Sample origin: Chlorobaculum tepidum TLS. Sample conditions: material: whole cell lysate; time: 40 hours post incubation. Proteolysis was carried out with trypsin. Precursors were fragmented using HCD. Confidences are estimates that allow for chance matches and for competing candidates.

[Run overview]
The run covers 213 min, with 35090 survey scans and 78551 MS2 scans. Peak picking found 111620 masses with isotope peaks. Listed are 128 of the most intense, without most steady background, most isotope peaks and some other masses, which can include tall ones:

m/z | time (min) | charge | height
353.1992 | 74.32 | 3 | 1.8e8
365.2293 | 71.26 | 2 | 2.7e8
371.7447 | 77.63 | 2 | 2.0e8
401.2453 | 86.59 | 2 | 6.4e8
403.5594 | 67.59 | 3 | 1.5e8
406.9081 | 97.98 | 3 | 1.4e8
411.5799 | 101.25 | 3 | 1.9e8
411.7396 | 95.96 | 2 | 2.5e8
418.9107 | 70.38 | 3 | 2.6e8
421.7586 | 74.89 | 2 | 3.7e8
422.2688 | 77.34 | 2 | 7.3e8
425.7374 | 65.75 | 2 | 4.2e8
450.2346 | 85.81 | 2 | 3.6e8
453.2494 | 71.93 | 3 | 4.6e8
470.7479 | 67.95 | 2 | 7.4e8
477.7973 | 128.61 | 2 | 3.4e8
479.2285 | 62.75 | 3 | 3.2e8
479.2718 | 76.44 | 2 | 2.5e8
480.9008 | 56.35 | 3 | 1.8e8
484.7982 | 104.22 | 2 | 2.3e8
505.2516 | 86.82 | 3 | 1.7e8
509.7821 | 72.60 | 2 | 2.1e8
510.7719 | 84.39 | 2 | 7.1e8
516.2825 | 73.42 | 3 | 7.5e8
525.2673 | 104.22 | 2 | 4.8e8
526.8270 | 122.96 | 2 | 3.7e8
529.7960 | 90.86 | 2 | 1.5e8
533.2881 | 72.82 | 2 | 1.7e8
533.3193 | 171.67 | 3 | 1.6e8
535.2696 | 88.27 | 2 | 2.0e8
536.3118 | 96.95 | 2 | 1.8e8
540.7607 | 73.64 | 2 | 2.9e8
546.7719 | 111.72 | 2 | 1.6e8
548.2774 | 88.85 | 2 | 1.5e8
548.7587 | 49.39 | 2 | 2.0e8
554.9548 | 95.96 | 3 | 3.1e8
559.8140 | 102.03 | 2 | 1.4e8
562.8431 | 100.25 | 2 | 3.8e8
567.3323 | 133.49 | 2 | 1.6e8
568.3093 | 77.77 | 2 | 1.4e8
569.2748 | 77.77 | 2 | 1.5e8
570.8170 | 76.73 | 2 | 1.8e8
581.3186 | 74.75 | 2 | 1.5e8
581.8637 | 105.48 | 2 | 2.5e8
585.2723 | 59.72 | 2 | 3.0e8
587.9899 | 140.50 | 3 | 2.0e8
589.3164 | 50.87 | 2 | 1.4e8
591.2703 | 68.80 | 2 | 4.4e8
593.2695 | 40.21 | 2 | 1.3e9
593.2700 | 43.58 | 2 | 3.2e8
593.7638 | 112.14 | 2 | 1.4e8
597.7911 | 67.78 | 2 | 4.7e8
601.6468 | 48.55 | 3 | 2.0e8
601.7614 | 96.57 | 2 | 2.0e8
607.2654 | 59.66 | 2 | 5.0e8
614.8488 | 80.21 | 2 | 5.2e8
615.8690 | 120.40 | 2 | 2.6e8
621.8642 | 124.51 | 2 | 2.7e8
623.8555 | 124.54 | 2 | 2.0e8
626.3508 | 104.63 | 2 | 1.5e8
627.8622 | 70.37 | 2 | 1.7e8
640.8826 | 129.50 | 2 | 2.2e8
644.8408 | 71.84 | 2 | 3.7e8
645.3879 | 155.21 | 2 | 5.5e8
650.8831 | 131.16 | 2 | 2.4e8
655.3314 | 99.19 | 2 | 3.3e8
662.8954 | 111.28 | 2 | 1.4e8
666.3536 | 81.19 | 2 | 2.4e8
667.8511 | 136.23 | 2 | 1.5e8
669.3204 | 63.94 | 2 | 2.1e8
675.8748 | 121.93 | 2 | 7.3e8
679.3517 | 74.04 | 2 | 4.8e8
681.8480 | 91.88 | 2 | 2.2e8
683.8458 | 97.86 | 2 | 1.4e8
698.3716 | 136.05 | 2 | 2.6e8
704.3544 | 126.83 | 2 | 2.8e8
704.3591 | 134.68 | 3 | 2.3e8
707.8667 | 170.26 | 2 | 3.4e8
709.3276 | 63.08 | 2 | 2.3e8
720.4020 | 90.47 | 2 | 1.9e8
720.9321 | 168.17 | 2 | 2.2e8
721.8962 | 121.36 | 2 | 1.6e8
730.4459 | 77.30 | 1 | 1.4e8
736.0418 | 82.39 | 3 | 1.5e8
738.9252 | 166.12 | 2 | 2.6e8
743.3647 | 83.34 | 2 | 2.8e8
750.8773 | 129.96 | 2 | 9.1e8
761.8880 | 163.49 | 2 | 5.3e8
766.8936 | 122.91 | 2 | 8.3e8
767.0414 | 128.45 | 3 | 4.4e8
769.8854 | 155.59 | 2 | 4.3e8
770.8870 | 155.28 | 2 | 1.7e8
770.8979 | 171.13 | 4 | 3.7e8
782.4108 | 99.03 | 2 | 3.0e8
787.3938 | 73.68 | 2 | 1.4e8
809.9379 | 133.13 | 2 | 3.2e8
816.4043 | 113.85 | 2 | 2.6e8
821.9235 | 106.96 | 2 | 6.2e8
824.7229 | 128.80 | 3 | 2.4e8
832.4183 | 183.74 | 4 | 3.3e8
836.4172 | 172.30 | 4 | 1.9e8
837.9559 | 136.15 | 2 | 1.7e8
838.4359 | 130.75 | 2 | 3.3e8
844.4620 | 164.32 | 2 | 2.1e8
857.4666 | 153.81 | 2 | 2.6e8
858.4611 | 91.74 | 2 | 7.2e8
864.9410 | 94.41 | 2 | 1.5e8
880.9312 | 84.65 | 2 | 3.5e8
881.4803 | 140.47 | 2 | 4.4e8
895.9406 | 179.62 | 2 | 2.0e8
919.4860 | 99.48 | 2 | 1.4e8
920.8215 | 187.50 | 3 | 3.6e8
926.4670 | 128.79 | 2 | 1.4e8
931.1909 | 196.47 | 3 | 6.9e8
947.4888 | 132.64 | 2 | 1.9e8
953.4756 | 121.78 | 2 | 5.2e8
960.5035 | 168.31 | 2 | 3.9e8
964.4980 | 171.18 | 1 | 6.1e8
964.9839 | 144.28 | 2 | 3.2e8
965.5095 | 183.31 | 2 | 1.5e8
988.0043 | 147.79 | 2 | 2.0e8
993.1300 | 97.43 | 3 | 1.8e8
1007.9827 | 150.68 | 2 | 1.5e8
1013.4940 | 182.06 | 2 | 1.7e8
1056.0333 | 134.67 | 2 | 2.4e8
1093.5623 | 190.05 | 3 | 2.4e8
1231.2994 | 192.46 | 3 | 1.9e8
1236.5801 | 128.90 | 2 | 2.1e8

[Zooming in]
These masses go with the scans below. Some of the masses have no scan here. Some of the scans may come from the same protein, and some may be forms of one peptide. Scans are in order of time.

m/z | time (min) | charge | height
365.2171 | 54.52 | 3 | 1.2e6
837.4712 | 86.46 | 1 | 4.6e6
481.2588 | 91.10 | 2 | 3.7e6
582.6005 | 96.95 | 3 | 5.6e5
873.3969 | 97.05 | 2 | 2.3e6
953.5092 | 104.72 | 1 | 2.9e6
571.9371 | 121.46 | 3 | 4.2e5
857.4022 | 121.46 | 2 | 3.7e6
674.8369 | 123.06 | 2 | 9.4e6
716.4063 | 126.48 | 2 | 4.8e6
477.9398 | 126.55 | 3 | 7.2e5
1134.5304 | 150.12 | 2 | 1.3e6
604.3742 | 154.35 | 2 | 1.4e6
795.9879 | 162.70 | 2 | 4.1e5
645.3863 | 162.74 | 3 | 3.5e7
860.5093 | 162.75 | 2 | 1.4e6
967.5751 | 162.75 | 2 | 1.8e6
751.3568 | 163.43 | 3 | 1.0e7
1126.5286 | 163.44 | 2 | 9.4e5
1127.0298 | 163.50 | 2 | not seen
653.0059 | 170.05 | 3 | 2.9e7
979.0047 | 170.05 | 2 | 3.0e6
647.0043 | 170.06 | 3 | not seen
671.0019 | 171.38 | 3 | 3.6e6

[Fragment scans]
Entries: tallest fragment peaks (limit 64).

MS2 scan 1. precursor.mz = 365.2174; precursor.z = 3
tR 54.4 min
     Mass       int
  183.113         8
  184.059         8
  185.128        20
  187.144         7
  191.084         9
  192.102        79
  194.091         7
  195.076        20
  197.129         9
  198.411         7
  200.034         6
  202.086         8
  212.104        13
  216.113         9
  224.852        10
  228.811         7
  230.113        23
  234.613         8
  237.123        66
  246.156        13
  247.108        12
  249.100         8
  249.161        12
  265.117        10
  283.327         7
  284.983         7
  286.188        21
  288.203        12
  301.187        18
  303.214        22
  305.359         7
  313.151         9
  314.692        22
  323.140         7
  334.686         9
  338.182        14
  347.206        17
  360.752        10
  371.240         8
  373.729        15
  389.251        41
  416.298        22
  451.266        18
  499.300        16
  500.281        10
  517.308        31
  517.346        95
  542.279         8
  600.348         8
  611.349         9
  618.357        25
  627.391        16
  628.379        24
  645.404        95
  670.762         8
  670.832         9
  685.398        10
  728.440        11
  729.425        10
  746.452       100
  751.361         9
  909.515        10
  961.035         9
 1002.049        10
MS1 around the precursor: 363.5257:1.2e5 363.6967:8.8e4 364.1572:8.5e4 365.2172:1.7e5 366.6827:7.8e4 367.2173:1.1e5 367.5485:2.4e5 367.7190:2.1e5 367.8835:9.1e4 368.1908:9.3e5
Peak annotations:
303.21 → y2
416.30 → y3
517.35 → y4
645.40 → y5
746.45 → y6
373.73 → y6 2+
909.52 → y7
185.13 → b2
286.19 → y2-NH3
627.39 → y5-H2O
628.38 → y5-NH3
314.69 → y5-NH3 2+
728.44 → y6-H2O
729.43 → y6-NH3
212.10 → TQ-H2O internal
230.11 → TQ internal
237.12 → YT-CO internal
247.11 → YT-H2O internal
265.12 → YT internal
371.24 → TIR internal
499.30 → QTIR internal
Sequence: AIYTQTIRK
Probability correct: 99%
Protein: Polyribonucleotide nucleotidyltransferase (pnp, Q8KBY3)

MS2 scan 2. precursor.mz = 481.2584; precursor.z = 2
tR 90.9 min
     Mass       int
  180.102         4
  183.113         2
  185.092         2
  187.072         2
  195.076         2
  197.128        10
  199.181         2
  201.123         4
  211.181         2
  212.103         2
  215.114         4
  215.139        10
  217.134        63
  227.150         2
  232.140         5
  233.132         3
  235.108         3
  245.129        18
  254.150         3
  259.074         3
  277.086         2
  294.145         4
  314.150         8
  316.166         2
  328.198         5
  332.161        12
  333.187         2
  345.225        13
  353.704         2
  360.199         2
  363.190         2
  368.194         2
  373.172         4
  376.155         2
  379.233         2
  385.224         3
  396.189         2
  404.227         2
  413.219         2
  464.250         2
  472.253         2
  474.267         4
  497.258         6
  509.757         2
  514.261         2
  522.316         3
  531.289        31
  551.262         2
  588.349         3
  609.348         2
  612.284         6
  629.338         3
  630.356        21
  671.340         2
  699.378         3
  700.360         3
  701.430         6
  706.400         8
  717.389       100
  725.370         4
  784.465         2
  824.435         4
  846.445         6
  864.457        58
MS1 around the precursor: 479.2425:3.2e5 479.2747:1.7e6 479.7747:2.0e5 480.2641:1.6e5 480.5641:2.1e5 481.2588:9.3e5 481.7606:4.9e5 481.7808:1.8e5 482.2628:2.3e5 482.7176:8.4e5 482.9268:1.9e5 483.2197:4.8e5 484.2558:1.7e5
Peak annotations:
232.14 → y2
345.23 → y3
474.27 → y4
531.29 → y5
630.36 → y6
717.39 → y7
864.46 → y8
245.13 → b2
332.16 → b3
215.11 → y2-NH3
328.20 → y3-NH3
514.26 → y5-NH3
699.38 → y7-H2O
700.36 → y7-NH3
846.45 → y8-H2O
314.15 → b3-H2O
413.22 → b4-H2O
217.13 → a2
472.25 → precursor-H2O 2+
187.07 → GE internal
235.11 → FS internal
373.17 → SVGE internal
Sequence: PFSVGEIGR
Probability correct: 99%
Protein: Polyribonucleotide nucleotidyltransferase (pnp, Q8KBY3)

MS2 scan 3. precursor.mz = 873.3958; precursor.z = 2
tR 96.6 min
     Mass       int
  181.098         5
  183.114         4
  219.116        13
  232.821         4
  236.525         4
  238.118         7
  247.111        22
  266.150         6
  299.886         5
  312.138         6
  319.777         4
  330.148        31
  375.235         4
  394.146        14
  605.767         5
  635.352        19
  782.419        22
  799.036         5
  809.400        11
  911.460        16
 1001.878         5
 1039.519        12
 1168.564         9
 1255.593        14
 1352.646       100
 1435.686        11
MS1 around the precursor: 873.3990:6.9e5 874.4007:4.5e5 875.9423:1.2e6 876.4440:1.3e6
Peak annotations:
375.24 → y3
635.35 → y5
782.42 → y6
911.46 → y7
1039.52 → y8
1168.56 → y9
1255.59 → y10
1352.65 → y11
247.11 → b2
394.15 → b3
1435.69 → y12-CH4SO
183.11 → b2-CH4SO
330.15 → b3-CH4SO
219.12 → a2
Sequence: M[+15.9949]VM[+15.9949]PSEQEFPYTVR
Probability correct: 99%
Protein: Polyribonucleotide nucleotidyltransferase (pnp, Q8KBY3)

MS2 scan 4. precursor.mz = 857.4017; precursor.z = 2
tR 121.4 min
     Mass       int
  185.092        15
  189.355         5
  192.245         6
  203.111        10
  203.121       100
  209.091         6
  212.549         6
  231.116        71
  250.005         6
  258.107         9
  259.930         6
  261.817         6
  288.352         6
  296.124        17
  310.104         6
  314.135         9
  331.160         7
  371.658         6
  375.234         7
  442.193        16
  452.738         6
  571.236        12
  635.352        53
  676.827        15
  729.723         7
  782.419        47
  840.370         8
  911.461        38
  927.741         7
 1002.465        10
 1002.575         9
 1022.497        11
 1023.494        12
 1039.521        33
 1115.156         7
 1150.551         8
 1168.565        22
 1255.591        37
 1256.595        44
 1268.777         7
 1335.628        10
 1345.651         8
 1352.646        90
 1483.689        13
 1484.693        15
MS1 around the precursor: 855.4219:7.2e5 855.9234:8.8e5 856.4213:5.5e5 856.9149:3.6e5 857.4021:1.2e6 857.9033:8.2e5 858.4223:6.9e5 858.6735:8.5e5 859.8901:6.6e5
Compared with scan 3, the neutral mass is about 31.99 Da lighter. Shared peaks include scan 3's y3, y5, y6, y7, y8, y9, y10 and y11.
Peak annotations:
375.23 → y3
635.35 → y5
782.42 → y6
911.46 → y7
1039.52 → y8
1168.57 → y9
1255.59 → y10
1352.65 → y11
676.83 → y11 2+
1483.69 → y12
231.12 → b2
1022.50 → y8-NH3
1150.55 → y9-H2O
1335.63 → y11-NH3
203.12 → a2
185.09 → PS internal
258.11 → EQ internal
296.12 → PSE-H2O internal
314.14 → PSE internal
442.19 → PSEQ internal
571.24 → PSEQE internal
1023.49 → y8-NH3 isotope
1256.60 → y10 isotope
1484.69 → y12 isotope
Sequence: MVMPSEQEFPYTVR
Probability correct: 99%
Protein: Polyribonucleotide nucleotidyltransferase (pnp, Q8KBY3)

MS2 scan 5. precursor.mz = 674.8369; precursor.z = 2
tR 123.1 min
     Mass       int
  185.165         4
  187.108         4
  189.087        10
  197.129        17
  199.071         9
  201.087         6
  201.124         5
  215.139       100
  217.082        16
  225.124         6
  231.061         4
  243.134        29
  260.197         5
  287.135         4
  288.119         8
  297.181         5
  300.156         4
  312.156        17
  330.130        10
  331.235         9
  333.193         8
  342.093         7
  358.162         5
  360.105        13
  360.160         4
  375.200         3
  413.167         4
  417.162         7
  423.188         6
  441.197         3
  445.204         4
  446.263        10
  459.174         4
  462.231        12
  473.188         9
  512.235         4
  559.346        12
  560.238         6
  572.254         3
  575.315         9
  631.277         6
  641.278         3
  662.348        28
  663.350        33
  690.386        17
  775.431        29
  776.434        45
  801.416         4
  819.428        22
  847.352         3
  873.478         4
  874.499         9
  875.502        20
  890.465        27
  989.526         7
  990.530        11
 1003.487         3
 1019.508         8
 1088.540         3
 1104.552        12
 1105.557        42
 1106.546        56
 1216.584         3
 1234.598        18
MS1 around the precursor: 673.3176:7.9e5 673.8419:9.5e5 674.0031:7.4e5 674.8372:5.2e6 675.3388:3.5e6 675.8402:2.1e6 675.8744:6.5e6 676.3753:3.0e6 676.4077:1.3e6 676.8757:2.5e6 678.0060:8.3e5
Peak annotations:
260.20 → y2
331.24 → y3
446.26 → y4
559.35 → y5
690.39 → y6
819.43 → y7
890.47 → y8
1019.51 → y9
1106.55 → y10
243.13 → b2
801.42 → y7-H2O
1088.54 → y10-H2O
225.12 → b2-H2O
312.16 → b3-H2O
441.20 → b4-H2O
512.24 → b5-H2O
641.28 → b6-H2O
215.14 → a2
189.09 → SE-CO internal
199.07 → SE-H2O internal
201.09 → EA internal
201.12 → IS internal
217.08 → SE internal
288.12 → SEA internal
300.16 → LDA internal
330.13 → EAE internal
360.16 → MLD internal
417.16 → SEAE internal
Sequence: EISEAEMLDAIK
Probability correct: 99%
Protein: Polyribonucleotide nucleotidyltransferase (pnp, Q8KBY3)

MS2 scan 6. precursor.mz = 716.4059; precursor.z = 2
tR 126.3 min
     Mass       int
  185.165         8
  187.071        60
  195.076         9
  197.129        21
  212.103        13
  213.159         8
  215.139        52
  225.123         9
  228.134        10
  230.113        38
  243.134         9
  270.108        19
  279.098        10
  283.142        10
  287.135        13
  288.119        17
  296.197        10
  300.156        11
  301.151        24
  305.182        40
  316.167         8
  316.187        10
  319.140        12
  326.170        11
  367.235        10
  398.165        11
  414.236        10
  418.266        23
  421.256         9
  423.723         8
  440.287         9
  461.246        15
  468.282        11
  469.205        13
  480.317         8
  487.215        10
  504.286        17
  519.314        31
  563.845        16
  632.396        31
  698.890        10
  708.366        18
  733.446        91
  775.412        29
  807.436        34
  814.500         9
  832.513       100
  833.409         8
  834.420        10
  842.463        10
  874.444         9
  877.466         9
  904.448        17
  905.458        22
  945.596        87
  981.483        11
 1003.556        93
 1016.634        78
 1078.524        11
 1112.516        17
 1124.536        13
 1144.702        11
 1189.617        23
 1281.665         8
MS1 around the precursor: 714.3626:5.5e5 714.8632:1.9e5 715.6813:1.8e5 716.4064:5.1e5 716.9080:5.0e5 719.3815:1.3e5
Peak annotations:
305.18 → y3
418.27 → y4
519.31 → y5
632.40 → y6
733.45 → y7
832.51 → y8
945.60 → y9
1016.63 → y10
1144.70 → y11
187.07 → b2
288.12 → b3
487.22 → b5
814.50 → y8-H2O
563.85 → y11-H2O 2+
270.11 → b3-H2O
398.17 → b4-H2O
469.21 → b5-H2O
185.17 → LV-CO internal
197.13 → TL-H2O internal
212.10 → TQ-H2O internal
213.16 → LV internal
215.14 → TL internal
230.11 → TQ internal
283.14 → TQA-H2O internal
301.15 → TQA internal
316.19 → TLT internal
414.24 → TQAL internal
Sequence: GETQALVTLTLGTK
Probability correct: 99%
Protein: Polyribonucleotide nucleotidyltransferase (pnp, Q8KBY3)
Likely interfering peptide: EIGEPVVTADVFR, charge 2, m/z 716.38; its peaks: b2 243.13, b3 300.16, y3 421.26, y6 708.37, y7 807.44, y9 1003.56, y11 1189.62

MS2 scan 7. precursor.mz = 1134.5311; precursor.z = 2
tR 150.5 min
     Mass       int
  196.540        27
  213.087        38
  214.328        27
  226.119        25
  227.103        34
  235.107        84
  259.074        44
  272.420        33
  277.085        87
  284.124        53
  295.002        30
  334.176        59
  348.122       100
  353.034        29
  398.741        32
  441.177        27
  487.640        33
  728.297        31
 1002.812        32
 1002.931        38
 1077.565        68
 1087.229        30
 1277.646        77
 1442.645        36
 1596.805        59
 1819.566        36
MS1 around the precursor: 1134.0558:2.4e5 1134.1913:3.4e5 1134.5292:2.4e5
Peak annotations:
728.30 → y6
235.11 → b2
334.18 → b3
1442.65 → y13-CH4SO
Sequence: YAVLSDILGNEDHLGDM[+15.9949]DFK
Probability correct: 60%
Protein: Polyribonucleotide nucleotidyltransferase (pnp, Q8KBY3), if the peptide is right

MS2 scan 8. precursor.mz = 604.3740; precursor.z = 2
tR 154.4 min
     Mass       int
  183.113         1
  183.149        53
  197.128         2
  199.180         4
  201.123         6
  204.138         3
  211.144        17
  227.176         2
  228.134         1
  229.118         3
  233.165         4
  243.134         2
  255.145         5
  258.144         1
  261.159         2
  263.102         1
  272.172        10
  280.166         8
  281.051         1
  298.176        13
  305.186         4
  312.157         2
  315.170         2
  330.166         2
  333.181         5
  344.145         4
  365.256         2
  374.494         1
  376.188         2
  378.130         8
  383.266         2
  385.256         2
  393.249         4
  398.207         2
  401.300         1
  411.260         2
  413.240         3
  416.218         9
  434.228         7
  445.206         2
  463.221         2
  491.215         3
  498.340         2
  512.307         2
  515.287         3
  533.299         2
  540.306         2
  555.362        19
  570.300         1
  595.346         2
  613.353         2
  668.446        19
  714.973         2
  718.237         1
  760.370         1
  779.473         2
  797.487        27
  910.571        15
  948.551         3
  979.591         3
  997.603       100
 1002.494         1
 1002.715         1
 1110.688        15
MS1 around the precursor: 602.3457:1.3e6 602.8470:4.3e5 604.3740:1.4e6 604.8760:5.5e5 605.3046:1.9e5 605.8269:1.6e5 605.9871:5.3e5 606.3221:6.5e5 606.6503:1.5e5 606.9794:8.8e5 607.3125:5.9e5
Peak annotations:
272.17 → y2
385.26 → y3
498.34 → y4
555.36 → y5
668.45 → y6
797.49 → y7
910.57 → y8
997.60 → y9
1110.69 → y10
211.14 → b2
298.18 → b3
411.26 → b4
540.31 → b5
255.15 → y2-NH3
779.47 → y7-H2O
979.59 → y9-H2O
280.17 → b3-H2O
393.25 → b4-H2O
183.15 → a2
383.27 → a4
512.31 → a5
183.11 → IS-H2O internal
199.18 → LI-CO internal
201.12 → IS internal
227.18 → LI internal
243.13 → IE internal
312.16 → SIE-H2O internal
330.17 → SIE internal
413.24 → IELG internal
Sequence: PISIELGLIPR
Probability correct: 99%
Protein: Polyribonucleotide nucleotidyltransferase (pnp, Q8KBY3)

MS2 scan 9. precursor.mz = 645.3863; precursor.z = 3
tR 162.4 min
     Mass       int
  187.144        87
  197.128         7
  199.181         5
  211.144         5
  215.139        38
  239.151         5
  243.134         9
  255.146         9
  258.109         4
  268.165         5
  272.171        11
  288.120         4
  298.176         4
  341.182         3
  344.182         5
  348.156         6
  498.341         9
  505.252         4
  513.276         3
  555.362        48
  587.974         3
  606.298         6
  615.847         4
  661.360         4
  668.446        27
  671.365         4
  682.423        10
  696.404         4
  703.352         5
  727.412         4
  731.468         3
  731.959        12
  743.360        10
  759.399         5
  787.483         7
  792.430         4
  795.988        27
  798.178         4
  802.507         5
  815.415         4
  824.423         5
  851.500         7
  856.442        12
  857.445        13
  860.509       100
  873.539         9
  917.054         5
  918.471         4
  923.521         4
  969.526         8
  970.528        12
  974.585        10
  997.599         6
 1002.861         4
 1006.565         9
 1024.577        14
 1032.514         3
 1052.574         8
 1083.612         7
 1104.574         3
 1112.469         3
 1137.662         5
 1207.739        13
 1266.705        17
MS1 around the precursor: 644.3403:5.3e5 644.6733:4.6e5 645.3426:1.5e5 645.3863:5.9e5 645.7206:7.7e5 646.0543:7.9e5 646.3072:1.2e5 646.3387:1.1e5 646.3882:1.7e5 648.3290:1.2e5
Compared with scan 8, the neutral mass is about 726.40 Da heavier. Shared peaks include that scan's y2, y4, y5, y6 and y9. Moved by the same mass: that scan's b3 to 1024.58 (b9 here), b4 to 1137.66 (b10 here), b5 to 1266.71 (b11 here).
Peak annotations:
272.17 → y2
498.34 → y4
555.36 → y5
668.45 → y6
997.60 → y9
1207.74 → y11
682.42 → y12 2+
731.96 → y13 2+
795.99 → y14 2+
860.51 → y15 2+
917.05 → y16 2+
215.14 → b2
344.18 → b3
727.41 → b6
1024.58 → b9
1137.66 → b10
1266.71 → b11
255.15 → y2-NH3
851.50 → y15-H2O 2+
197.13 → b2-H2O
1006.57 → b9-H2O
187.14 → a2
211.14 → PI internal
243.13 → LE internal
258.11 → EQ internal
298.18 → PIS internal
513.28 → EQVR internal
Sequence: TLEQVRPISIELGLIPR
Probability correct: 99%
Protein: Polyribonucleotide nucleotidyltransferase (pnp, Q8KBY3)
Likely interfering peptide: ATIESAEFLLLHTGWSR, charge 3, m/z 644.34; its peaks: y4 505.25, y5 606.30, y6 743.36, y7 856.44, y8 969.53

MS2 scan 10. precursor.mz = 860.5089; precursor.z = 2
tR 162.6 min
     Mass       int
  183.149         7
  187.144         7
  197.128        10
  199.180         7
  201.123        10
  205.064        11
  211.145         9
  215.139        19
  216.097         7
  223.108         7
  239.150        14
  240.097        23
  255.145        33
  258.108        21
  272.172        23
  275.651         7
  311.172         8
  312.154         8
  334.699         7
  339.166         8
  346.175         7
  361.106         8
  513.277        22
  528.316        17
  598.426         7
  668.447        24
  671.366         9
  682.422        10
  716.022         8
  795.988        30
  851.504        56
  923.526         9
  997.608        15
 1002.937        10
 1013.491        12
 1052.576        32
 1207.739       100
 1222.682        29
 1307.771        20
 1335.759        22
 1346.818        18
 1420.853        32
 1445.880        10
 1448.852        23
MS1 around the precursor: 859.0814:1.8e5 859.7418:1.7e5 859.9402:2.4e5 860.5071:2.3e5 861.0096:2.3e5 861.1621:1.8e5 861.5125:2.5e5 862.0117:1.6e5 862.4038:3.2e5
Compared with scan 9, this peptide measures about 214.13 Da lighter. The two peak together, so the shorter may have broken off the longer in the ion source. The peaks in common include scan 9's y2, y6, y9, y11, y12 2+ and y14 2+. Moved by the same mass: that scan's b6 to 513.28 (b4 here), b10 to 923.53 (b8 here), b11 to 1052.58 (b9 here).
Peak annotations:
272.17 → y2
668.45 → y6
997.61 → y9
1207.74 → y11
682.42 → y12 2+
795.99 → y14 2+
258.11 → b2
513.28 → b4
923.53 → b8
1052.58 → b9
1222.68 → b11
1335.76 → b12
1448.85 → b13
255.15 → y2-NH3
1346.82 → y12-NH3
1445.88 → y13-NH3
240.10 → b2-H2O
339.17 → b3-H2O
1307.77 → a12
1420.85 → a13
851.50 → precursor-H2O 2+
183.15 → PI-CO internal
201.12 → IS internal
211.15 → PI internal
Sequence: EQVRPISIELGLIPR
Probability correct: 99%
Protein: Polyribonucleotide nucleotidyltransferase (pnp, Q8KBY3)

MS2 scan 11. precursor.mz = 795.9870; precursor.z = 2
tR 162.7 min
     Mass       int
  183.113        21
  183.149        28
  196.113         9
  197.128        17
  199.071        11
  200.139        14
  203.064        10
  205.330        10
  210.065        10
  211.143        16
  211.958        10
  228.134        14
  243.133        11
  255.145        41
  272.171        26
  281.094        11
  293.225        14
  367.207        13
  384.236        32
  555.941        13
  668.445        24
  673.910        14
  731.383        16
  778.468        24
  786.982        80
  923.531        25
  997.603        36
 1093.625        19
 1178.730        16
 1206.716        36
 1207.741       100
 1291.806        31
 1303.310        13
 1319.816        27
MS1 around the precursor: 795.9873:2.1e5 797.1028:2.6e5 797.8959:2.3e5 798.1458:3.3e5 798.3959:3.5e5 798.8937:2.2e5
Compared with scan 10, the neutral mass is about 129.04 Da lighter. Shared peaks include that scan's y2, y6, y9 and y11. Moved by the same mass: that scan's b4 to 384.24 (b3 here), b9 to 923.53 (b8 here), b12 to 1206.72 (b11 here), b13 to 1319.82 (b12 here).
Peak annotations:
272.17 → y2
668.45 → y6
997.60 → y9
1207.74 → y11
228.13 → b2
384.24 → b3
923.53 → b8
1206.72 → b11
1319.82 → b12
255.15 → y2-NH3
673.91 → y12-NH3 2+
367.21 → b3-NH3
200.14 → a2
1178.73 → a11
1291.81 → a12
786.98 → precursor-H2O 2+
183.15 → PI-CO internal
211.14 → PI internal
243.13 → IE internal
Sequence: QVRPISIELGLIPR
Probability correct: 99%
Protein: Polyribonucleotide nucleotidyltransferase (pnp, Q8KBY3)

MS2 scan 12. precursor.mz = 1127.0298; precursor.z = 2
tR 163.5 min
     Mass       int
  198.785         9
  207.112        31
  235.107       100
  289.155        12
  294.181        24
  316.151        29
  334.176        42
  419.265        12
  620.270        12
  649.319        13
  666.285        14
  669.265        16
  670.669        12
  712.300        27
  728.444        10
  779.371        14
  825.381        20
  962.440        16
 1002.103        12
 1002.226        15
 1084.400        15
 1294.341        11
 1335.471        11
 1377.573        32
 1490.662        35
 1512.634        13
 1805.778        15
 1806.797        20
Peak annotations:
294.18 → y2
712.30 → y6
825.38 → y7
962.44 → y8
1377.57 → y12
1490.66 → y13
235.11 → b2
334.18 → b3
649.32 → b6
207.11 → a2
316.15 → LSD internal
Sequence: YAVLSDILGNEDHLGDMDFK picked at isotope +1
Probability correct: 99%
Protein: Polyribonucleotide nucleotidyltransferase (pnp, Q8KBY3)

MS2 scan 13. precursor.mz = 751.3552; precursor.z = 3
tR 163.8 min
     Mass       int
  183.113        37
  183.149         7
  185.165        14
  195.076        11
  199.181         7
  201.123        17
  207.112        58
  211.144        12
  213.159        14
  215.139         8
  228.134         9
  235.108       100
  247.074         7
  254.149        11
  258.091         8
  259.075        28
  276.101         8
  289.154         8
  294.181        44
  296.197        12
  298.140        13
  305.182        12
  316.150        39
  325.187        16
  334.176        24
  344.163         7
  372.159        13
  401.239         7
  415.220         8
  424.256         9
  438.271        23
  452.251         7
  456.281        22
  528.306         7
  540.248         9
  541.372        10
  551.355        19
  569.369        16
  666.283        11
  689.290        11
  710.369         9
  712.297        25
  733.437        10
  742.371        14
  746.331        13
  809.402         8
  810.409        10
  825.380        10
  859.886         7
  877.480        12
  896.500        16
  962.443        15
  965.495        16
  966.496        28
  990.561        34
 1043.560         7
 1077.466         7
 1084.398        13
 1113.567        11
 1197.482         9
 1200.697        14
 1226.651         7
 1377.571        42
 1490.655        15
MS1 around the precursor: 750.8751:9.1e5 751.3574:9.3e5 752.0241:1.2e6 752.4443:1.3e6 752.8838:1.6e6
Peak annotations:
294.18 → y2
540.25 → y4
712.30 → y6
825.38 → y7
962.44 → y8
1077.47 → y9
1377.57 → y12
689.29 → y12 2+
1490.66 → y13
859.89 → y15 2+
235.11 → b2
334.18 → b3
207.11 → a2
298.14 → LSD-H2O internal
316.15 → LSD internal
415.22 → VLSD internal
Sequence: YAVLSDILGNEDHLGDMDFK
Probability correct: 99%
Protein: Polyribonucleotide nucleotidyltransferase (pnp, Q8KBY3)

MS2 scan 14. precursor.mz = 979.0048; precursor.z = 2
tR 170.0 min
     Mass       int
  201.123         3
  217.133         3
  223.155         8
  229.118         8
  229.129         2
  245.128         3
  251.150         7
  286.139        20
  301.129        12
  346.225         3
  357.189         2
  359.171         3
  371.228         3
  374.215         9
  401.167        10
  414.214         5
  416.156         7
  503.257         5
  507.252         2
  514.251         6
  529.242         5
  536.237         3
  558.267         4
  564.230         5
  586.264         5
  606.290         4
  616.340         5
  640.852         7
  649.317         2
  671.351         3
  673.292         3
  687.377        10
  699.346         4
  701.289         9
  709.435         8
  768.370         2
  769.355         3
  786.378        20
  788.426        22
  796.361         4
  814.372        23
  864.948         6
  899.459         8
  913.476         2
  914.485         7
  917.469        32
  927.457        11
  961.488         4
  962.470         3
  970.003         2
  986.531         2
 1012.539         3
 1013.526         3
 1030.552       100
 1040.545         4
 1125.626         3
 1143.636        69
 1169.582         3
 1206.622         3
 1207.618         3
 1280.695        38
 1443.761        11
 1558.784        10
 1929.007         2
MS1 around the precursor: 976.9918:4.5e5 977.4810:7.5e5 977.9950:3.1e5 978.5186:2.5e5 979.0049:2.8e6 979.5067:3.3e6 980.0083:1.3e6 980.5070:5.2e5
Peak annotations:
374.22 → y3
503.26 → y4
616.34 → y5
687.38 → y6
788.43 → y7
917.47 → y8
1030.55 → y9
1143.64 → y10
1280.70 → y11
640.85 → y11 2+
1443.76 → y12
1558.78 → y13
864.95 → y15 2+
229.12 → b2
286.14 → b3
514.25 → b5
814.37 → b7
927.46 → b8
1040.55 → b9
1169.58 → b10
229.13 → y2-NH3
357.19 → y3-NH3
899.46 → y8-H2O
1012.54 → y9-H2O
1013.53 → y9-NH3
1125.63 → y10-H2O
796.36 → b7-H2O
201.12 → a2
786.38 → a7
970.00 → precursor-H2O 2+
223.16 → HI-CO internal
251.15 → HI internal
301.13 → YH internal
401.17 → DGLD internal
414.21 → YHI internal
416.16 → DYH internal
529.24 → LDYH internal
Sequence: IDGLDYHILETALEQAR
Probability correct: 99%
Protein: Polyribonucleotide nucleotidyltransferase (pnp, Q8KBY3)

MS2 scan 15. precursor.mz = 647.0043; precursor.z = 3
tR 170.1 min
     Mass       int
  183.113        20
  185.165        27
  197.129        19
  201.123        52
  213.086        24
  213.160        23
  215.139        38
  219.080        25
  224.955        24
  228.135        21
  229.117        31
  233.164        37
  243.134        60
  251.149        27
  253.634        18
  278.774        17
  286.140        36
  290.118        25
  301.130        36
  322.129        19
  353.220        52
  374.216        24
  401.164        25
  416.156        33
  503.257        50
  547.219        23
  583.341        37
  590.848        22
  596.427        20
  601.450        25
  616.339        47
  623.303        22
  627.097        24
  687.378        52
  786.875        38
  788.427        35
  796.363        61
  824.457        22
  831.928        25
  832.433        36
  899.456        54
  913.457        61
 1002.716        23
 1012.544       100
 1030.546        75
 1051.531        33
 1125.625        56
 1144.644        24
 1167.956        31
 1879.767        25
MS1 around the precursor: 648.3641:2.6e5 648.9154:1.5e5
Relative to scan 14, the neutral mass is about 18.00 Da lighter. The peaks in common include scan 14's b2, b3, y3, y4, y5, y6 and y7. Shifted by that mass: that scan's y8 to 899.46, y9 to 1012.54, y10 to 1125.63.
Peak annotations:
374.22 → y3
503.26 → y4
616.34 → y5
687.38 → y6
788.43 → y7
899.46 → y8
1012.54 → y9
1125.63 → y10
913.46 → y16 2+
229.12 → b2
286.14 → b3
796.36 → b7-H2O
201.12 → a2
401.16 → DGLD internal
416.16 → DYH internal
Sequence: IDGLDYHILE[-18.0106]TALEQAR
Probability correct: 75%
Could also be: IDGLD[-18.0106]YHILETALEQAR (prob. 10%)
Positional isomers that this scan does not fully resolve.
Protein: Polyribonucleotide nucleotidyltransferase (pnp, Q8KBY3)

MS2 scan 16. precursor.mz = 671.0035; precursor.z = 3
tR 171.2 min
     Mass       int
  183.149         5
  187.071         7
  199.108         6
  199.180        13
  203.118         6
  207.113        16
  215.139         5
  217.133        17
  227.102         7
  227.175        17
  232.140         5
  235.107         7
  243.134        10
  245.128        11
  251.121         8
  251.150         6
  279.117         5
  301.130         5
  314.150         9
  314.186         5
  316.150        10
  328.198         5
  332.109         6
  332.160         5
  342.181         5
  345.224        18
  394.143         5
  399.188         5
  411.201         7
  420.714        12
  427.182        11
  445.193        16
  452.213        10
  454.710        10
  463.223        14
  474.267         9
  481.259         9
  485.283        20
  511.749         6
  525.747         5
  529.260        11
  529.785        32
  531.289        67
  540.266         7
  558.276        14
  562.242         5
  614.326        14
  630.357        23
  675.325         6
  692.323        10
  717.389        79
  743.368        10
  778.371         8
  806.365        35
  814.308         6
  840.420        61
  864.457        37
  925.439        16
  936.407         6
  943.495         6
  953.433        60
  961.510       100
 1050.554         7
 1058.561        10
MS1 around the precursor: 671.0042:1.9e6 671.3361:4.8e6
Relative to scan 2, this peptide measures about 1049.49 Da heavier. Recurring here: that scan's y2, y3, y4, y5, y6, y7 and y8.
Peak annotations:
232.14 → y2
345.22 → y3
474.27 → y4
531.29 → y5
630.36 → y6
717.39 → y7
864.46 → y8
961.51 → y9
481.26 → y9 2+
1058.56 → y10
529.79 → y10 2+
279.12 → b2
529.26 → b4
692.32 → b5
806.37 → b6
953.43 → b7
525.75 → b8 2+
328.20 → y3-NH3
943.50 → y9-H2O
936.41 → b7-NH3
251.12 → a2
778.37 → a6
925.44 → a7
187.07 → GE internal
207.11 → FS-CO internal
215.14 → EI-CO internal
217.13 → FP-CO internal
235.11 → FS internal
243.13 → EI internal
245.13 → FP internal
251.15 → LH internal
301.13 → HY internal
314.15 → PFS-H2O internal
332.16 → PFS internal
342.18 → FPP internal
562.24 → HYNF internal
Sequence: FMLHYNFPPFSVGEIGR
Probability correct: 99%
Protein: Polyribonucleotide nucleotidyltransferase (pnp, Q8KBY3)

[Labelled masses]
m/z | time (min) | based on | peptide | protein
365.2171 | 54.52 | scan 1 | AIYTQTIRK | pnp
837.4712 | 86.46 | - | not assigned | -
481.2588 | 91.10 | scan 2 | PFSVGEIGR | pnp
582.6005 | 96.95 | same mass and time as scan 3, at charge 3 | M[+15.9949]VM[+15.9949]PSEQEFPYTVR | pnp
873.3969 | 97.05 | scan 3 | M[+15.9949]VM[+15.9949]PSEQEFPYTVR | pnp
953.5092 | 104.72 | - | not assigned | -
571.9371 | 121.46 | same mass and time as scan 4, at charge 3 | MVMPSEQEFPYTVR | pnp
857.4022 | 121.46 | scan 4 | MVMPSEQEFPYTVR | pnp
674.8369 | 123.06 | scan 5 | EISEAEMLDAIK | pnp
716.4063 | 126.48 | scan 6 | GETQALVTLTLGTK | pnp
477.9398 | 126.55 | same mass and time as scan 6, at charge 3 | GETQALVTLTLGTK | pnp
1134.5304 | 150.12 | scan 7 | YAVLSDILGNEDHLGDM[+15.9949]DFK (uncertain) | pnp, if the peptide is right
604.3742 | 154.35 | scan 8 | PISIELGLIPR | pnp
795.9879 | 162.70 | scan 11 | QVRPISIELGLIPR | pnp
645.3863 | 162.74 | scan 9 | TLEQVRPISIELGLIPR | pnp
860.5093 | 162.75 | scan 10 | EQVRPISIELGLIPR | pnp
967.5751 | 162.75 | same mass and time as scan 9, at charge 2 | TLEQVRPISIELGLIPR | pnp
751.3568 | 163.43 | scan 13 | YAVLSDILGNEDHLGDMDFK | pnp
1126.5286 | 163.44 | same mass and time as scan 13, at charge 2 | YAVLSDILGNEDHLGDMDFK | pnp
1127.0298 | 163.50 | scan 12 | YAVLSDILGNEDHLGDMDFK picked at isotope +1 | pnp
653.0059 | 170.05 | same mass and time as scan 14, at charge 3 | IDGLDYHILETALEQAR | pnp
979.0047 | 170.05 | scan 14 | IDGLDYHILETALEQAR | pnp
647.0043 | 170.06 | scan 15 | IDGLDYHILE[-18.0106]TALEQAR (site uncertain) | pnp
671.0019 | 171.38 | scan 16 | FMLHYNFPPFSVGEIGR | pnp

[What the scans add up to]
- Scans 1, 2, 3, 4, 5, 6, 8, 9, 10, 11, 12, 13, 14, 15 and 16: 12 peptides of Polyribonucleotide nucleotidyltransferase (pnp, Q8KBY3). These scans cover residues 195-206, 273-281, 337-353, 363-376, 393-409, 430-443, 492-511 and 528-544 of its 733 residues. Scan 7 may belong here too.